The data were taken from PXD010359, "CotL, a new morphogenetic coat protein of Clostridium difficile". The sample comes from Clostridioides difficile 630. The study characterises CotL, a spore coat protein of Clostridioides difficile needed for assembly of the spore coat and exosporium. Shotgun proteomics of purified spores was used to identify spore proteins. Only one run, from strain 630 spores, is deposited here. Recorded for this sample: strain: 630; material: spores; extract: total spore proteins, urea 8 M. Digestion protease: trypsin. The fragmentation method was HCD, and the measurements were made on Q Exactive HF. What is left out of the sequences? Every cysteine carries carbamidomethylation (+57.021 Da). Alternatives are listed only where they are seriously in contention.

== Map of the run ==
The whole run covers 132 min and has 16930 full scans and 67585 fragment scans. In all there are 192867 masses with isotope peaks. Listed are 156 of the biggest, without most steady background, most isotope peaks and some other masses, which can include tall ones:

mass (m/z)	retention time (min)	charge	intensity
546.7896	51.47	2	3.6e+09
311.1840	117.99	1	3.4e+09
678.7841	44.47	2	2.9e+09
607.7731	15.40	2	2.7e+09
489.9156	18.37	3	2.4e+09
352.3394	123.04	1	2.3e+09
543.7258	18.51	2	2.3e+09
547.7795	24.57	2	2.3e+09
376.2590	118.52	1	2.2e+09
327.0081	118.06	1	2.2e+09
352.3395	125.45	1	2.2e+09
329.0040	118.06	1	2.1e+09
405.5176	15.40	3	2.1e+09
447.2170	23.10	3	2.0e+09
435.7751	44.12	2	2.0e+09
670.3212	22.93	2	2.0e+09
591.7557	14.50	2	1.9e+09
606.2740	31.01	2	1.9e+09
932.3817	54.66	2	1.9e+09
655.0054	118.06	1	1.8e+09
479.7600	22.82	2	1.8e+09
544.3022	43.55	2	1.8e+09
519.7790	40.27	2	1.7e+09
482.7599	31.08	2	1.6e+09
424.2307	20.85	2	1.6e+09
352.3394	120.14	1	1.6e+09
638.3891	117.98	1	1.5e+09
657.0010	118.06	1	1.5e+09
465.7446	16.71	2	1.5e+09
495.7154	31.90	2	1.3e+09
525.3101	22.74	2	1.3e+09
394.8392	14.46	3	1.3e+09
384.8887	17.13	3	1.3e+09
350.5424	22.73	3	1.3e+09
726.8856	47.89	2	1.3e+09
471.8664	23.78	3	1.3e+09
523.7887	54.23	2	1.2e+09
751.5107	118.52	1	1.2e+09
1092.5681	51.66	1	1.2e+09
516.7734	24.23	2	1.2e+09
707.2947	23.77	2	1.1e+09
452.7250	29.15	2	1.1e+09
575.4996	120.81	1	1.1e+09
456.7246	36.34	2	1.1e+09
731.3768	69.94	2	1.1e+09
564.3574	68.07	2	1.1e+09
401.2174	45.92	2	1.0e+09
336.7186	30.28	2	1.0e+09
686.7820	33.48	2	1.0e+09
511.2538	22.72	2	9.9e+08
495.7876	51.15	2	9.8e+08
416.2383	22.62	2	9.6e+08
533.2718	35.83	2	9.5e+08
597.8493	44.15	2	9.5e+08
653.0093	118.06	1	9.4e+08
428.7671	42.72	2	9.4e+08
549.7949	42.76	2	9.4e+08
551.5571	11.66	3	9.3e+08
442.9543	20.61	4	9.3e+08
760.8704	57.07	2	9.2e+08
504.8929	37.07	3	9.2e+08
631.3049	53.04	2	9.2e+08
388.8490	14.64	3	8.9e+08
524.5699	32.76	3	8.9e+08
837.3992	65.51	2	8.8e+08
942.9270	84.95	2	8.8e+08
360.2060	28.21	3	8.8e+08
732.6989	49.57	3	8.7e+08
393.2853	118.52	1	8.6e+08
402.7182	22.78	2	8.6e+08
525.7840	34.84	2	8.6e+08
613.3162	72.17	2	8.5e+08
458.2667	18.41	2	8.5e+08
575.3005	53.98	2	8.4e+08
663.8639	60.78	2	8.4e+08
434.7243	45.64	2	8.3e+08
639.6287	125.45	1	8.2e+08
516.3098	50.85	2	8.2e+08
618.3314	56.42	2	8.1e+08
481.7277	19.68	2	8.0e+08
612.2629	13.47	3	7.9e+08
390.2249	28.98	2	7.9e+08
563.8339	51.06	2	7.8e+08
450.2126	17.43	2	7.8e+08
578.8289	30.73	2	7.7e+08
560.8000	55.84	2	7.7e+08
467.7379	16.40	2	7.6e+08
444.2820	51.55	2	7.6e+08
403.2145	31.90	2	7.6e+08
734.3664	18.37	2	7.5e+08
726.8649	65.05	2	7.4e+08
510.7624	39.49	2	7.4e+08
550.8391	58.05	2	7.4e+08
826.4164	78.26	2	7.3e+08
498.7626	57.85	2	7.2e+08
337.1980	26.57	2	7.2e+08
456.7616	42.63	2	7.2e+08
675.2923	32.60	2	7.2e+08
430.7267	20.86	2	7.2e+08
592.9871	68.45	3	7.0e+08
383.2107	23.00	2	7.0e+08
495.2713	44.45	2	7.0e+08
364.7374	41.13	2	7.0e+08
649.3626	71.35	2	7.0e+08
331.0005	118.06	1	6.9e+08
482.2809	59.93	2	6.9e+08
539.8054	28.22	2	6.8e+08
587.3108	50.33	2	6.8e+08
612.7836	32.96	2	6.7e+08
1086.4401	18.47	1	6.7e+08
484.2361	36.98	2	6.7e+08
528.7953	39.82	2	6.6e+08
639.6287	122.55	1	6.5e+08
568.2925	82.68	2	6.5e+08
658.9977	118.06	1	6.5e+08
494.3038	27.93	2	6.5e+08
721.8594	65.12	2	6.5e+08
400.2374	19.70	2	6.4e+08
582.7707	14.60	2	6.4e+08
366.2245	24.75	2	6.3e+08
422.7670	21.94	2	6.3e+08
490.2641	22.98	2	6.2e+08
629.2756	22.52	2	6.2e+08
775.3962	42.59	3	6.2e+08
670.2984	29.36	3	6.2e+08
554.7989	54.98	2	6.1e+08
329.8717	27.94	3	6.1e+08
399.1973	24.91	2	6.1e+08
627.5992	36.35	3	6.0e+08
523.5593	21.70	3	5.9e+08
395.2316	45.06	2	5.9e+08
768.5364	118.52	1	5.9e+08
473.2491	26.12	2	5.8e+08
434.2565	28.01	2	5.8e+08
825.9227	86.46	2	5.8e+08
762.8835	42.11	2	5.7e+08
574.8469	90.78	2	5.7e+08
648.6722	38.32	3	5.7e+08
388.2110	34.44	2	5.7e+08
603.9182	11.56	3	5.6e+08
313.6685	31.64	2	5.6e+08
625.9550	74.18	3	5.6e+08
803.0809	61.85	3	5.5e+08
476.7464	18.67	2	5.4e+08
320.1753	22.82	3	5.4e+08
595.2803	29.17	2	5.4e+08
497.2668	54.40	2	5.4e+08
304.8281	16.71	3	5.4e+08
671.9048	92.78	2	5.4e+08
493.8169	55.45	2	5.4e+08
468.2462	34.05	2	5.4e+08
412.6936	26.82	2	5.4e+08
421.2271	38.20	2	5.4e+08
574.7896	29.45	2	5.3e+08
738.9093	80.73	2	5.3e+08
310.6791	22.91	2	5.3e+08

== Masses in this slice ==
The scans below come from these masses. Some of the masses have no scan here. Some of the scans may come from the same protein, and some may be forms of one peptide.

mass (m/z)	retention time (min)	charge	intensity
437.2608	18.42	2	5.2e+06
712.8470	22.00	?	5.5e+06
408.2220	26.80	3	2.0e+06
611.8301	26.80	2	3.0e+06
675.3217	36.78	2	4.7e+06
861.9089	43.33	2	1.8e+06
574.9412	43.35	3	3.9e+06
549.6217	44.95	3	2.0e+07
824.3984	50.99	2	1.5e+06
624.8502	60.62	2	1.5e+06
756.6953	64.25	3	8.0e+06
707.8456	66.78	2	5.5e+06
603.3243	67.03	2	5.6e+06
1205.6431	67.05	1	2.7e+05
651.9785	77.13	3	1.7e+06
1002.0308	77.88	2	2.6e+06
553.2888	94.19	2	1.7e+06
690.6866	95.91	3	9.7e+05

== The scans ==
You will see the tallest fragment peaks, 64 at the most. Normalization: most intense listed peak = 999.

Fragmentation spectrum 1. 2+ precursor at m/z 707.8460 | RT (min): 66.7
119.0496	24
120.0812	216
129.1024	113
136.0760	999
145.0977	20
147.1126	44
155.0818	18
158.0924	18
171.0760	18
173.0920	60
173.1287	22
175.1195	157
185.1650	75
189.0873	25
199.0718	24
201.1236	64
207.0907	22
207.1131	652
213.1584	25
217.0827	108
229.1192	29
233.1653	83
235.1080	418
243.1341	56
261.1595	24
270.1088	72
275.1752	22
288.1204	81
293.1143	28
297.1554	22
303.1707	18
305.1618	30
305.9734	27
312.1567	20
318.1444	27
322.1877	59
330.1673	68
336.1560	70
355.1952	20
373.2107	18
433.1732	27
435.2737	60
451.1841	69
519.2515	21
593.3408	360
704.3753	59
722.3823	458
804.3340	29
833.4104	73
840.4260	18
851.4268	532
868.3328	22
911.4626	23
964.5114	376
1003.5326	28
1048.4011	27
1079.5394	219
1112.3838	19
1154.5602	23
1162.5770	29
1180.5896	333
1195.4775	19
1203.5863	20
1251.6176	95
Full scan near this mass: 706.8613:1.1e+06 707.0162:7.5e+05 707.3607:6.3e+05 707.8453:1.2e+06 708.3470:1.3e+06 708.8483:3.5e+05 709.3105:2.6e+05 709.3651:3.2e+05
Best hit: YATDLEEGTLFR
Est. probability: 99%
From: Rubrerythrin (rbr1, Q183T4)
Fragment matches: {"imm(Y)": 136.0760, "a2": 207.1131, "y7": 851.4268, "y6": 722.3823, "b2": 235.1080, "y8": 964.5114, "y5": 593.3408, "y10": 1180.5896, "y9": 1079.5394, "imm(F)": 120.0812, "y1": 175.1195, "int TD": 217.0827, "y11": 1251.6176, "int LF-CO": 233.1653, "int ATD": 288.1204, "y7-H2O": 833.4104, "int ATD-H2O": 270.1088, "b3": 336.1560, "b4": 451.1841, "int TDL": 330.1673, "int DL-CO": 201.1236, "y3": 435.2737, "int AT": 173.0920, "y2": 322.1877, "y6-H2O": 704.3753, "int LE": 243.1341, "y2-NH3": 305.1618, "int DL": 229.1192, "y10-H2O": 1162.5770, "b3-H2O": 318.1444, "b4-H2O": 433.1732, "int TD-CO": 189.0873, "int LF": 261.1595, "int TD-H2O": 199.0718, "int TDL-H2O": 312.1567, "int AT-CO": 145.0977, "y1-NH3": 158.0924, "int AT-H2O": 155.0818}

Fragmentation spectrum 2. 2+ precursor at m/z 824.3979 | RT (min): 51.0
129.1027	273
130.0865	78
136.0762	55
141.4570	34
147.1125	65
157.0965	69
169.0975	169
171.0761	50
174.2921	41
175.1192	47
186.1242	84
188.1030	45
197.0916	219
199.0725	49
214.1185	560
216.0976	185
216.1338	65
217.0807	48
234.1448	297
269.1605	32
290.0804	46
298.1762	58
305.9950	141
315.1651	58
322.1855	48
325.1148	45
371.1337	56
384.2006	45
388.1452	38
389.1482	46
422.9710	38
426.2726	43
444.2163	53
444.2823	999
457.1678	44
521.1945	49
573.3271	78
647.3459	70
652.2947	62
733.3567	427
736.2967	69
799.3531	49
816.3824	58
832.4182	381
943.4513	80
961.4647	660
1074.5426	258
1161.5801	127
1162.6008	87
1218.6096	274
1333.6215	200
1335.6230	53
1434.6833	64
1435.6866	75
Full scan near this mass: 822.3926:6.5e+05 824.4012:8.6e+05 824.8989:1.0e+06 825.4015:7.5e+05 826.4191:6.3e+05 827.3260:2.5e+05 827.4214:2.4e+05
Best hit: VNTDGSIEVCEPLSK
Est. probability: 99%
From: DUF1989 domain-containing protein (CD630_06080, Q189F4)
Fragment matches: {"y4": 444.2823, "y8": 961.4647, "b2": 214.1185, "y6": 733.3567, "y7": 832.4182, "y2": 234.1448, "y11": 1218.6096, "y1-H2O": 129.1027, "y9": 1074.5426, "b2-NH3": 197.0916, "y12": 1333.6215, "int NT": 216.0976, "y10": 1161.5801, "a2": 186.1242, "y8-H2O": 943.4513, "y1-NH3": 130.0865, "y5": 573.3271, "y13 13C": 1435.6866, "y2-H2O": 216.1338, "y1": 147.1125, "y13": 1434.6833, "b8": 816.3824, "int PLS": 298.1762, "b3": 315.1651, "int TD-H2O": 199.0725, "b8-NH3": 799.3531, "int TD": 217.0807, "int CE": 290.0804, "int EVC": 389.1482, "int NT-CO": 188.1030, "y4-H2O": 426.2726, "int NTDG": 388.1452}

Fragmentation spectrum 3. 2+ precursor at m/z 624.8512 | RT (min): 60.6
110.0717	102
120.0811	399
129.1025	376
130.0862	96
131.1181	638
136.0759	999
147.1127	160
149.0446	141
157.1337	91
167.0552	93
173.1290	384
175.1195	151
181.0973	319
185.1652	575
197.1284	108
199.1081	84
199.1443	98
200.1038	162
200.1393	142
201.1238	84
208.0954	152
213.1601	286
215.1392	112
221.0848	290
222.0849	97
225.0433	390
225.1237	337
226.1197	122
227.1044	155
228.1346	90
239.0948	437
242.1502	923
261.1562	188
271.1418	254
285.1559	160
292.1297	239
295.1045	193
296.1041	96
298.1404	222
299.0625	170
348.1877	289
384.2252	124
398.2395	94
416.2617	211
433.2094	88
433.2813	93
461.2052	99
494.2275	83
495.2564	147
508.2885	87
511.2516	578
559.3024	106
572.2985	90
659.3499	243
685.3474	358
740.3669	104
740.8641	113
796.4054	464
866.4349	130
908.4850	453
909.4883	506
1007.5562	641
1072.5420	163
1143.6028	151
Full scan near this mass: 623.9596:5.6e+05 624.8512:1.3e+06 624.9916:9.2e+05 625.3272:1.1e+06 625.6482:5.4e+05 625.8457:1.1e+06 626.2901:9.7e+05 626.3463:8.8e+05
Best hit: LQVGNLIYSNK
Est. probability: 99%
From: DUF1989 domain-containing protein (CD630_06080, Q189F4)
Fragment matches: {"imm(Y)": 136.0759, "b2": 242.1502, "y9": 1007.5562, "y4": 511.2516, "y8": 908.4850, "y1-H2O": 129.1025, "b2-NH3": 225.1237, "y3": 348.1877, "int VGN": 271.1418, "y2": 261.1562, "int QVG": 285.1559, "y1": 147.1127, "b5-NH3": 495.2564, "int VGNL": 384.2252, "y10-H2O²⁺": 559.3024, "y1-NH3": 130.0862, "b4": 398.2395, "y4-NH3": 494.2275}
Looks chimeric with: IVYQPEAYLHQDLQR (3+, m/z 624.99): y1 175.1195, b2 213.1601, y3 416.2617, y5 659.3499, y6 796.4054, y7 909.4883

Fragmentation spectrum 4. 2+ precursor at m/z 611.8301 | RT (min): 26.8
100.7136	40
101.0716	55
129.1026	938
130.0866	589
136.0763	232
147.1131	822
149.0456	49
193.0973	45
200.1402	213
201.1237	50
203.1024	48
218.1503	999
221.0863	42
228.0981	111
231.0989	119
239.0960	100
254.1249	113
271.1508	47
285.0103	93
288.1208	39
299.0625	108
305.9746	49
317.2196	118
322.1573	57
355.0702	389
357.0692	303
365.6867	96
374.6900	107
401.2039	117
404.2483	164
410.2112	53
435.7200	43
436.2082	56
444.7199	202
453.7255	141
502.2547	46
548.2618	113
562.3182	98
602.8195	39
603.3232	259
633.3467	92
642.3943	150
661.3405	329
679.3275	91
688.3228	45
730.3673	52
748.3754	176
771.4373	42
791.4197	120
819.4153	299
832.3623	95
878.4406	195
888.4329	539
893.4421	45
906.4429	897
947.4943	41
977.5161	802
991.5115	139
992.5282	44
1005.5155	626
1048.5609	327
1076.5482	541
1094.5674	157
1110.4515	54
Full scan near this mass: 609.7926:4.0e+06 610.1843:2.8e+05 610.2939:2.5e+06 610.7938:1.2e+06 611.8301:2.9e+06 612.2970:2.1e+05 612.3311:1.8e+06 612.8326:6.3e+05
Best hit: NRYNISASVAK
Est. probability: 99%
From: Rubrerythrin (rbr1, Q183T4)
Fragment matches: {"y2": 218.1503, "y1-H2O": 129.1026, "b8": 906.4429, "y1": 147.1131, "a9": 977.5161, "b9": 1005.5155, "y1-NH3": 130.0866, "b10": 1076.5482, "b8-H2O": 888.4329, "b5": 661.3405, "a10": 1048.5609, "b7": 819.4153, "prec-NH3²⁺": 603.3232, "imm(Y)": 136.0763, "y2-H2O": 200.1402, "b8-H2O²⁺": 444.7199, "b6": 748.3754, "y4": 404.2483, "b8²⁺": 453.7255, "a7": 791.4197, "y3": 317.2196, "b7-H2O²⁺": 401.2039, "b4": 548.2618, "b2-NH3": 254.1249, "b6²⁺": 374.6900, "y6": 562.3182, "b6-H2O²⁺": 365.6867, "a5": 633.3467, "b7²⁺": 410.2112, "b6-H2O": 730.3673, "y2-NH3": 201.1237, "b2": 271.1508, "y8-H2O": 771.4373, "prec-H2O²⁺": 602.8195}

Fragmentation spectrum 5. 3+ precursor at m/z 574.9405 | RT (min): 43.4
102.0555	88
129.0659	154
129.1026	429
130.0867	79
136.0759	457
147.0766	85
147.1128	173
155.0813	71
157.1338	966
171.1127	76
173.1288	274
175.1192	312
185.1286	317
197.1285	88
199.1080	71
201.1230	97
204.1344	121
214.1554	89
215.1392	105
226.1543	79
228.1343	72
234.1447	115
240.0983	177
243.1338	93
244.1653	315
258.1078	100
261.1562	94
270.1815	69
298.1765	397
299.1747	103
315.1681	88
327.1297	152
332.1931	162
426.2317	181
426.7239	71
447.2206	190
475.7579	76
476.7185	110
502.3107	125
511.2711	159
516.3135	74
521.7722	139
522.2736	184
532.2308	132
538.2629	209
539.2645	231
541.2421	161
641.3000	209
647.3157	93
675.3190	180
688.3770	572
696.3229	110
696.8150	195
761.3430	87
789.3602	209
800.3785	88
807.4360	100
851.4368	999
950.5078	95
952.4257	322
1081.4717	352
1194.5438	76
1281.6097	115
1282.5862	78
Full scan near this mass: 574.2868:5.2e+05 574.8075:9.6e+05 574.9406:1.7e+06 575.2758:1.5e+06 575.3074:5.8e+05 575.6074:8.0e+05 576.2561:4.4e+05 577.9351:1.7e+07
Best hit: ALEQSIEYNHSFER
Est. probability: 99%
From: Endoribonuclease YbeY (ybeY, Q182C6)
Fragment matches: {"a2": 157.1338, "imm(Y)": 136.0759, "y8": 1081.4717, "y7": 952.4257, "b2": 185.1286, "y1": 175.1192, "y4": 538.2629, "y10²⁺": 641.3000, "y6": 789.3602, "y11-NH3²⁺": 696.8150, "y5": 675.3190, "y8²⁺": 541.2421, "y8-H2O²⁺": 532.2308, "y10": 1281.6097, "y7²⁺": 476.7185, "y11-H2O²⁺": 696.3229, "imm(E)": 102.0555, "y12-NH3²⁺": 761.3430, "y9": 1194.5438}

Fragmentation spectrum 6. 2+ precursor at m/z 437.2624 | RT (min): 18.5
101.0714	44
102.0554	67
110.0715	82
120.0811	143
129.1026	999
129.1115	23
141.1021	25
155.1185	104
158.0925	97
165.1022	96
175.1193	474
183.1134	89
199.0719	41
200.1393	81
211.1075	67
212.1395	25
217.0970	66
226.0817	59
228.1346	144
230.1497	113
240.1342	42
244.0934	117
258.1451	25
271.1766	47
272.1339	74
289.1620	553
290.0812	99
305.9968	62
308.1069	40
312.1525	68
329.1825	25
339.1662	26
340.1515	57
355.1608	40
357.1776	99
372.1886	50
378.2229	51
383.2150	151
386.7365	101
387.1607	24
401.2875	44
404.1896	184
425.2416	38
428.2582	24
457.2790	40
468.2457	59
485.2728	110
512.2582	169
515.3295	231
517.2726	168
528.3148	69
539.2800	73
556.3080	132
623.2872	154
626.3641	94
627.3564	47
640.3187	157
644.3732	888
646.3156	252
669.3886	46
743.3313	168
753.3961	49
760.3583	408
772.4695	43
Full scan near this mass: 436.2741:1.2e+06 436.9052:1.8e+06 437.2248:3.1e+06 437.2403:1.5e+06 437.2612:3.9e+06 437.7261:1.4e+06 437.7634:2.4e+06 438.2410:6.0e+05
Best hit: TKENLLR
Est. probability: 99%
From: Rubrerythrin (rbr1, Q183T4)
Fragment matches: {"y5": 644.3732, "y1": 175.1193, "y4": 515.3295, "b2": 230.1497, "int KENL": 485.2728, "y6²⁺": 386.7365, "y1-NH3": 158.0925, "y5-H2O": 626.3641, "imm(E)": 102.0554, "y6-NH3²⁺": 378.2229, "int KEN": 372.1886, "y2-NH3": 271.1766, "y3": 401.2875, "y6": 772.4695, "b2-H2O": 212.1395, "prec-H2O²⁺": 428.2582}
Looks chimeric with: INEIDNR (2+, m/z 437.22): b2 228.1346, y2 289.1620, b3 357.1776, y3 404.1896, y4 517.2726, y5 646.3156, y6 760.3583

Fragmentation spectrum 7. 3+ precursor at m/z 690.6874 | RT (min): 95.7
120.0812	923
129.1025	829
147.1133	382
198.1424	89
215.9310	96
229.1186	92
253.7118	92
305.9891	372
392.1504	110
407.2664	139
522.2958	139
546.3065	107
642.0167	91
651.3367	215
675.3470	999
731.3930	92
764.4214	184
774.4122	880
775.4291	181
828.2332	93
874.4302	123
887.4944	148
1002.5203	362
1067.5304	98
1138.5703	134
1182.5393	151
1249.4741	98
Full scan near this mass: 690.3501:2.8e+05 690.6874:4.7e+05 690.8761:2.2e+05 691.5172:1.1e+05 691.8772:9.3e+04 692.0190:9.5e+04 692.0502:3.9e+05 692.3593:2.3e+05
Best hit: no peptide assigned

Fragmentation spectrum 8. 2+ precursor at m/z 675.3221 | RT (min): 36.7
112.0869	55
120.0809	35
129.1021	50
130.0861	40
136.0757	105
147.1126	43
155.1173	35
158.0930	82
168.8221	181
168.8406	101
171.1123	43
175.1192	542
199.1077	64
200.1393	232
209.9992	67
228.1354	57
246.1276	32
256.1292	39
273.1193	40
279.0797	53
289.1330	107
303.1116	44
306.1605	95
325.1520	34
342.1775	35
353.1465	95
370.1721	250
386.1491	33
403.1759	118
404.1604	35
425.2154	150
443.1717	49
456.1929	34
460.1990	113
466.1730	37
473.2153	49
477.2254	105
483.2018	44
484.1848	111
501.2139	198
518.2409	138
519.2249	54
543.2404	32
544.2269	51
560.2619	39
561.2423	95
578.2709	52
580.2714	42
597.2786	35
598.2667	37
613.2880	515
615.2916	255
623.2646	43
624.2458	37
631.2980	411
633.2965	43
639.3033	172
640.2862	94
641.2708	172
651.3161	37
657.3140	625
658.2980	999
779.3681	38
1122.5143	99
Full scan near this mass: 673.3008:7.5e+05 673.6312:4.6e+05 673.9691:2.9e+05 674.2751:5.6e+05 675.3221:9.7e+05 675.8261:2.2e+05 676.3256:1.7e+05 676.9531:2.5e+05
Best hit: NIDDIQASQMSK
Est. probability: 90%
From: Nucleoid-associated protein CD630_00170 (CD630_00170, Q18CA3)
Fragment matches: {"a2": 200.1393, "y10": 1122.5143, "b2": 228.1354, "y1-H2O": 129.1021, "y6-H2O": 633.2965, "y1": 147.1126, "y5": 580.2714, "y1-NH3": 130.0861, "y7": 779.3681, "y6": 651.3161, "b3-H2O": 325.1520}

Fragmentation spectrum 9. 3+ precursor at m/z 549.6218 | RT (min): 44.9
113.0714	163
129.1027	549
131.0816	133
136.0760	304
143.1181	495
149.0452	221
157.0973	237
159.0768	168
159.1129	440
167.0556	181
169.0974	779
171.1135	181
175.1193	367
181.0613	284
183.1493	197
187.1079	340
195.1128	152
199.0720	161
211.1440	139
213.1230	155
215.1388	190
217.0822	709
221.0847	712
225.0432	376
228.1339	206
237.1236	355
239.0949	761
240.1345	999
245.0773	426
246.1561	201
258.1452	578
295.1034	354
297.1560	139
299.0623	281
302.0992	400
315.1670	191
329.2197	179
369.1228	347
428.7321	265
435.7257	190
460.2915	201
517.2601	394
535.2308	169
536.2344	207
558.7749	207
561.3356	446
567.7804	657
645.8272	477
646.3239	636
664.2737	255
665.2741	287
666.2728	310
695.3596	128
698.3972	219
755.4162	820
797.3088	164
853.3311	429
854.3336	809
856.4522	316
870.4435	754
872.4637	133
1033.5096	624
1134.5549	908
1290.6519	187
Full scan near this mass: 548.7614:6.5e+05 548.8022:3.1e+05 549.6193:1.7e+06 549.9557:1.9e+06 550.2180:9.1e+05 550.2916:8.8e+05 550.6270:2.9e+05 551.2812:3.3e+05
Best hit: no confident match

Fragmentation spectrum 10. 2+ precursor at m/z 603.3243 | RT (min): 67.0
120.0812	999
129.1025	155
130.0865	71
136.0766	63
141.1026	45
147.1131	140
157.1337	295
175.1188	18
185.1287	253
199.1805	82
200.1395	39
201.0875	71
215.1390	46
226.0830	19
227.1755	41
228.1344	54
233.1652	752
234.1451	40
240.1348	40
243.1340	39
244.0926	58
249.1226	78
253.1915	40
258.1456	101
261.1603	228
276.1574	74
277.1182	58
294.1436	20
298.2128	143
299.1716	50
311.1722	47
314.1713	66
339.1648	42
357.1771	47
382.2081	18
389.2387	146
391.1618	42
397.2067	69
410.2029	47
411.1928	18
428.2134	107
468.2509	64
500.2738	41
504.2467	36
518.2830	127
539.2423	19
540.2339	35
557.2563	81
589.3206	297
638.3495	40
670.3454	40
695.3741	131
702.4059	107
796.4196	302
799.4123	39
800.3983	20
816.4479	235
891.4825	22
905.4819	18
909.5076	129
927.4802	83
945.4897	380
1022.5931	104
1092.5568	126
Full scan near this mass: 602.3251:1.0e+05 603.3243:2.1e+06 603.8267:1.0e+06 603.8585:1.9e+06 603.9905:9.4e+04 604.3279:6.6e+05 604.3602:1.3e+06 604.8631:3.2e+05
Best hit: LFENIAEIEK
Est. probability: 99%
From: Rubrerythrin (rbr1, Q183T4)
Fragment matches: {"imm(F)": 120.0812, "a2": 233.1652, "y8": 945.4897, "y5": 589.3206, "y7": 816.4479, "b2": 261.1603, "y1-H2O": 129.1025, "y3": 389.2387, "y1": 147.1131, "y4": 518.2830, "y9": 1092.5568, "y6": 702.4059, "int ENIA": 428.2134, "y2-H2O": 258.1456, "y8-H2O": 927.4802, "int FE-CO": 249.1226, "y2": 276.1574, "int AE": 201.0875, "y1-NH3": 130.0865, "int IAE": 314.1713, "int EN": 244.0926, "int FE": 277.1182, "int NI": 228.1344, "int NIA": 299.1716, "int ENI": 357.1771, "int EI-CO": 215.1390, "int FEN": 391.1618, "int ENI-H2O": 339.1648, "y4-H2O": 500.2738, "int EI": 243.1340, "int NI-CO": 200.1395, "b4": 504.2467, "int EN-H2O": 226.0830}
Looks chimeric with: AILLTGGIAYSK (2+, m/z 603.86): b2 185.1287, y2 234.1451, b3 298.2128, y3 397.2067, y6 638.3495, y7 695.3741, y8 796.4196, y9 909.5076, y10 1022.5931

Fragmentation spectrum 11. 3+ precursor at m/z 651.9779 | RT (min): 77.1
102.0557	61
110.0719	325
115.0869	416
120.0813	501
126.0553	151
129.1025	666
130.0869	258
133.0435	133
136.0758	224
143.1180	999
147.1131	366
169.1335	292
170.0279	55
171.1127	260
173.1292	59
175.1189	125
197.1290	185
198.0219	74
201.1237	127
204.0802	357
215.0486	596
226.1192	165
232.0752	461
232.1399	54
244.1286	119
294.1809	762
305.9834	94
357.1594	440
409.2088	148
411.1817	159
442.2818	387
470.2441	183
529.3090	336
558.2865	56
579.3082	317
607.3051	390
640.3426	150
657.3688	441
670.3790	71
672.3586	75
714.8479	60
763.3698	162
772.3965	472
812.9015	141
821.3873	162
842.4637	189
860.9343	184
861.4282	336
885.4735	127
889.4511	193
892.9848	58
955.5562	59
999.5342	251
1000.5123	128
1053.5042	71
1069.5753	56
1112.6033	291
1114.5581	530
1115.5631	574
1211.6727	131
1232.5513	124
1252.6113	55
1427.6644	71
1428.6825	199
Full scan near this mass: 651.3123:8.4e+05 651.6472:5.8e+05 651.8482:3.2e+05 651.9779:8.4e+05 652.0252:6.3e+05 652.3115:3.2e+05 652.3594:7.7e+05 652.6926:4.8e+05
Best hit: ACPVCLHPQGYFLDFK at M+2
Est. probability: 90%
From: Rubrerythrin (rbr1, Q183T4)
Fragment matches: {"y2": 294.1809, "y1-H2O": 129.1025, "y9 13C": 1115.5631, "y9": 1114.5581, "imm(F)": 120.0813, "b2": 232.0752, "int CPV": 357.1594, "int PVCLH": 607.3051, "y1": 147.1131, "a2": 204.0802, "y14²⁺ 13C": 861.4282, "imm(H)": 110.0719, "y1-NH3": 130.0869, "imm(Y)": 136.0758, "y7": 889.4511, "y14²⁺": 860.9343, "int PVCL": 470.2441, "int CLH": 411.1817, "y3": 409.2088, "imm(C(cam))": 133.0435}

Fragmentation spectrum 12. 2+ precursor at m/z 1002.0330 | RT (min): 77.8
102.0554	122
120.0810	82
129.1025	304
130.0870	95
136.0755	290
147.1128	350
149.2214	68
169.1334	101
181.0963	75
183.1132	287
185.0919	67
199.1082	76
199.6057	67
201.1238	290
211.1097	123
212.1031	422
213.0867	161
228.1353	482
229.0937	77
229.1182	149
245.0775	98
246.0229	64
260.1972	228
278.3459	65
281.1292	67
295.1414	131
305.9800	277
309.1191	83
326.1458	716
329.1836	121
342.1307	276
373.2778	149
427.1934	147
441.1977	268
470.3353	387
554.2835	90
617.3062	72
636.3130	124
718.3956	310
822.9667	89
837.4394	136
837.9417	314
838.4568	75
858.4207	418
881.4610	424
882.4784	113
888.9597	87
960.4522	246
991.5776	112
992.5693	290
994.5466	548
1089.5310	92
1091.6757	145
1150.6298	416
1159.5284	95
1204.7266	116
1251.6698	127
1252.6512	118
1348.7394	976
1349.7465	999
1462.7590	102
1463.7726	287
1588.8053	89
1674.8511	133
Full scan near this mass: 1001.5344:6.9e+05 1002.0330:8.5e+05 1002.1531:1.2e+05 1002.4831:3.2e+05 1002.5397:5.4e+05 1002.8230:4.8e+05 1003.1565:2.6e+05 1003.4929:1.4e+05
Best hit: unidentified

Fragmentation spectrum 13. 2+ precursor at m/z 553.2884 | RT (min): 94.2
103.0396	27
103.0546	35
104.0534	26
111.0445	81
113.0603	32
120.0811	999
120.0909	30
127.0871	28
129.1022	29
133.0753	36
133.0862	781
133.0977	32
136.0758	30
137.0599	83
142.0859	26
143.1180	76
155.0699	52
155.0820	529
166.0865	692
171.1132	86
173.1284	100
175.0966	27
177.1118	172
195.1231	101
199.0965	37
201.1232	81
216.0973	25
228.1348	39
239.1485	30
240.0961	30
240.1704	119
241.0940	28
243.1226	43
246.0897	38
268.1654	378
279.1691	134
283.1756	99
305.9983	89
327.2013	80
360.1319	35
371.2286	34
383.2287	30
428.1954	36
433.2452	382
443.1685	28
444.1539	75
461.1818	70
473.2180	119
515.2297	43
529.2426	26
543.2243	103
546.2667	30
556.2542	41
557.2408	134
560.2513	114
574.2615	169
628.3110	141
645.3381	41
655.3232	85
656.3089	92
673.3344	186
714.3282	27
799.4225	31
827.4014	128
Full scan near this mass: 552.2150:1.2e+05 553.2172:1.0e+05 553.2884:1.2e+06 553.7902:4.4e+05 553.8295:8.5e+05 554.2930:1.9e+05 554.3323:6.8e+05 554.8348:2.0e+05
Best hit: VTGGMNIPGLF
Est. probability: 99%
From: Nucleoid-associated protein CD630_00170 (CD630_00170, Q18CA3)
Fragment matches: {"imm(F)": 120.0811, "y1": 166.0865, "int PG": 155.0820, "y4": 433.2452, "int IPG": 268.1654, "b7": 673.3344, "y2": 279.1691, "b9": 827.4014, "b6": 560.2513, "b6-NH3": 543.2243, "a2": 173.1284, "b7-NH3": 656.3089, "int GL": 171.1132, "b7-H2O": 655.3232, "b2": 201.1232, "int GL-CO": 143.1180, "a7": 645.3381, "int NI": 228.1348, "int MN": 246.0897, "b5-H2O": 428.1954, "int GGMN": 360.1319, "int PG-CO": 127.0871, "imm(M)": 104.0534, "int TGG": 216.0973}

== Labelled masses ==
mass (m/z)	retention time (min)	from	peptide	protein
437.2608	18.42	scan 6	TKENLLR	rbr1
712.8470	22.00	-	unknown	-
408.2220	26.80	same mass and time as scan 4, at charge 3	NRYNISASVAK	rbr1
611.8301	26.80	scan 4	NRYNISASVAK	rbr1
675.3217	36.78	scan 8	NIDDIQASQMSK	CD630_00170
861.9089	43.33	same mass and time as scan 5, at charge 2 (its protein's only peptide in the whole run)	ALEQSIEYNHSFER	ybeY (rests on one peptide)
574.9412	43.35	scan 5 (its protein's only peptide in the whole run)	ALEQSIEYNHSFER	ybeY (rests on one peptide)
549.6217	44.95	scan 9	unknown	-
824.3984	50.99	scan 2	VNTDGSIEVCEPLSK	DUF1989 domain-containing protein (Q189F4)
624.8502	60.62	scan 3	LQVGNLIYSNK	DUF1989 domain-containing protein (Q189F4)
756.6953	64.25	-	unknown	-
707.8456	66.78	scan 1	YATDLEEGTLFR	rbr1
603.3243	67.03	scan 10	LFENIAEIEK	rbr1
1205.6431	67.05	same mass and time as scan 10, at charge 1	LFENIAEIEK	rbr1
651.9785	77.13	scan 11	ACPVCLHPQGYFLDFK at M+2	rbr1
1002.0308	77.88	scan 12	unknown	-
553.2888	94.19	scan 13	VTGGMNIPGLF	CD630_00170
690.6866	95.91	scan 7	unknown	-

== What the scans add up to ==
- Scans 1, 4, 6, 10 and 11: 5 peptides of Rubrerythrin (rbr1, Q183T4). These scans cover residues 8-14, 24-34, 122-131, 140-151 and 175-190 of its 195 residues.
- Scans 2 and 3: 2 peptides of DUF1989 domain-containing protein (CD630_06080, Q189F4). These scans cover residues 60-70 and 136-150 of its 190 residues.
- Scans 8 and 13: 2 peptides of Nucleoid-associated protein CD630_00170 (CD630_00170, Q18CA3). These scans cover residues 94-116 of its 116 residues.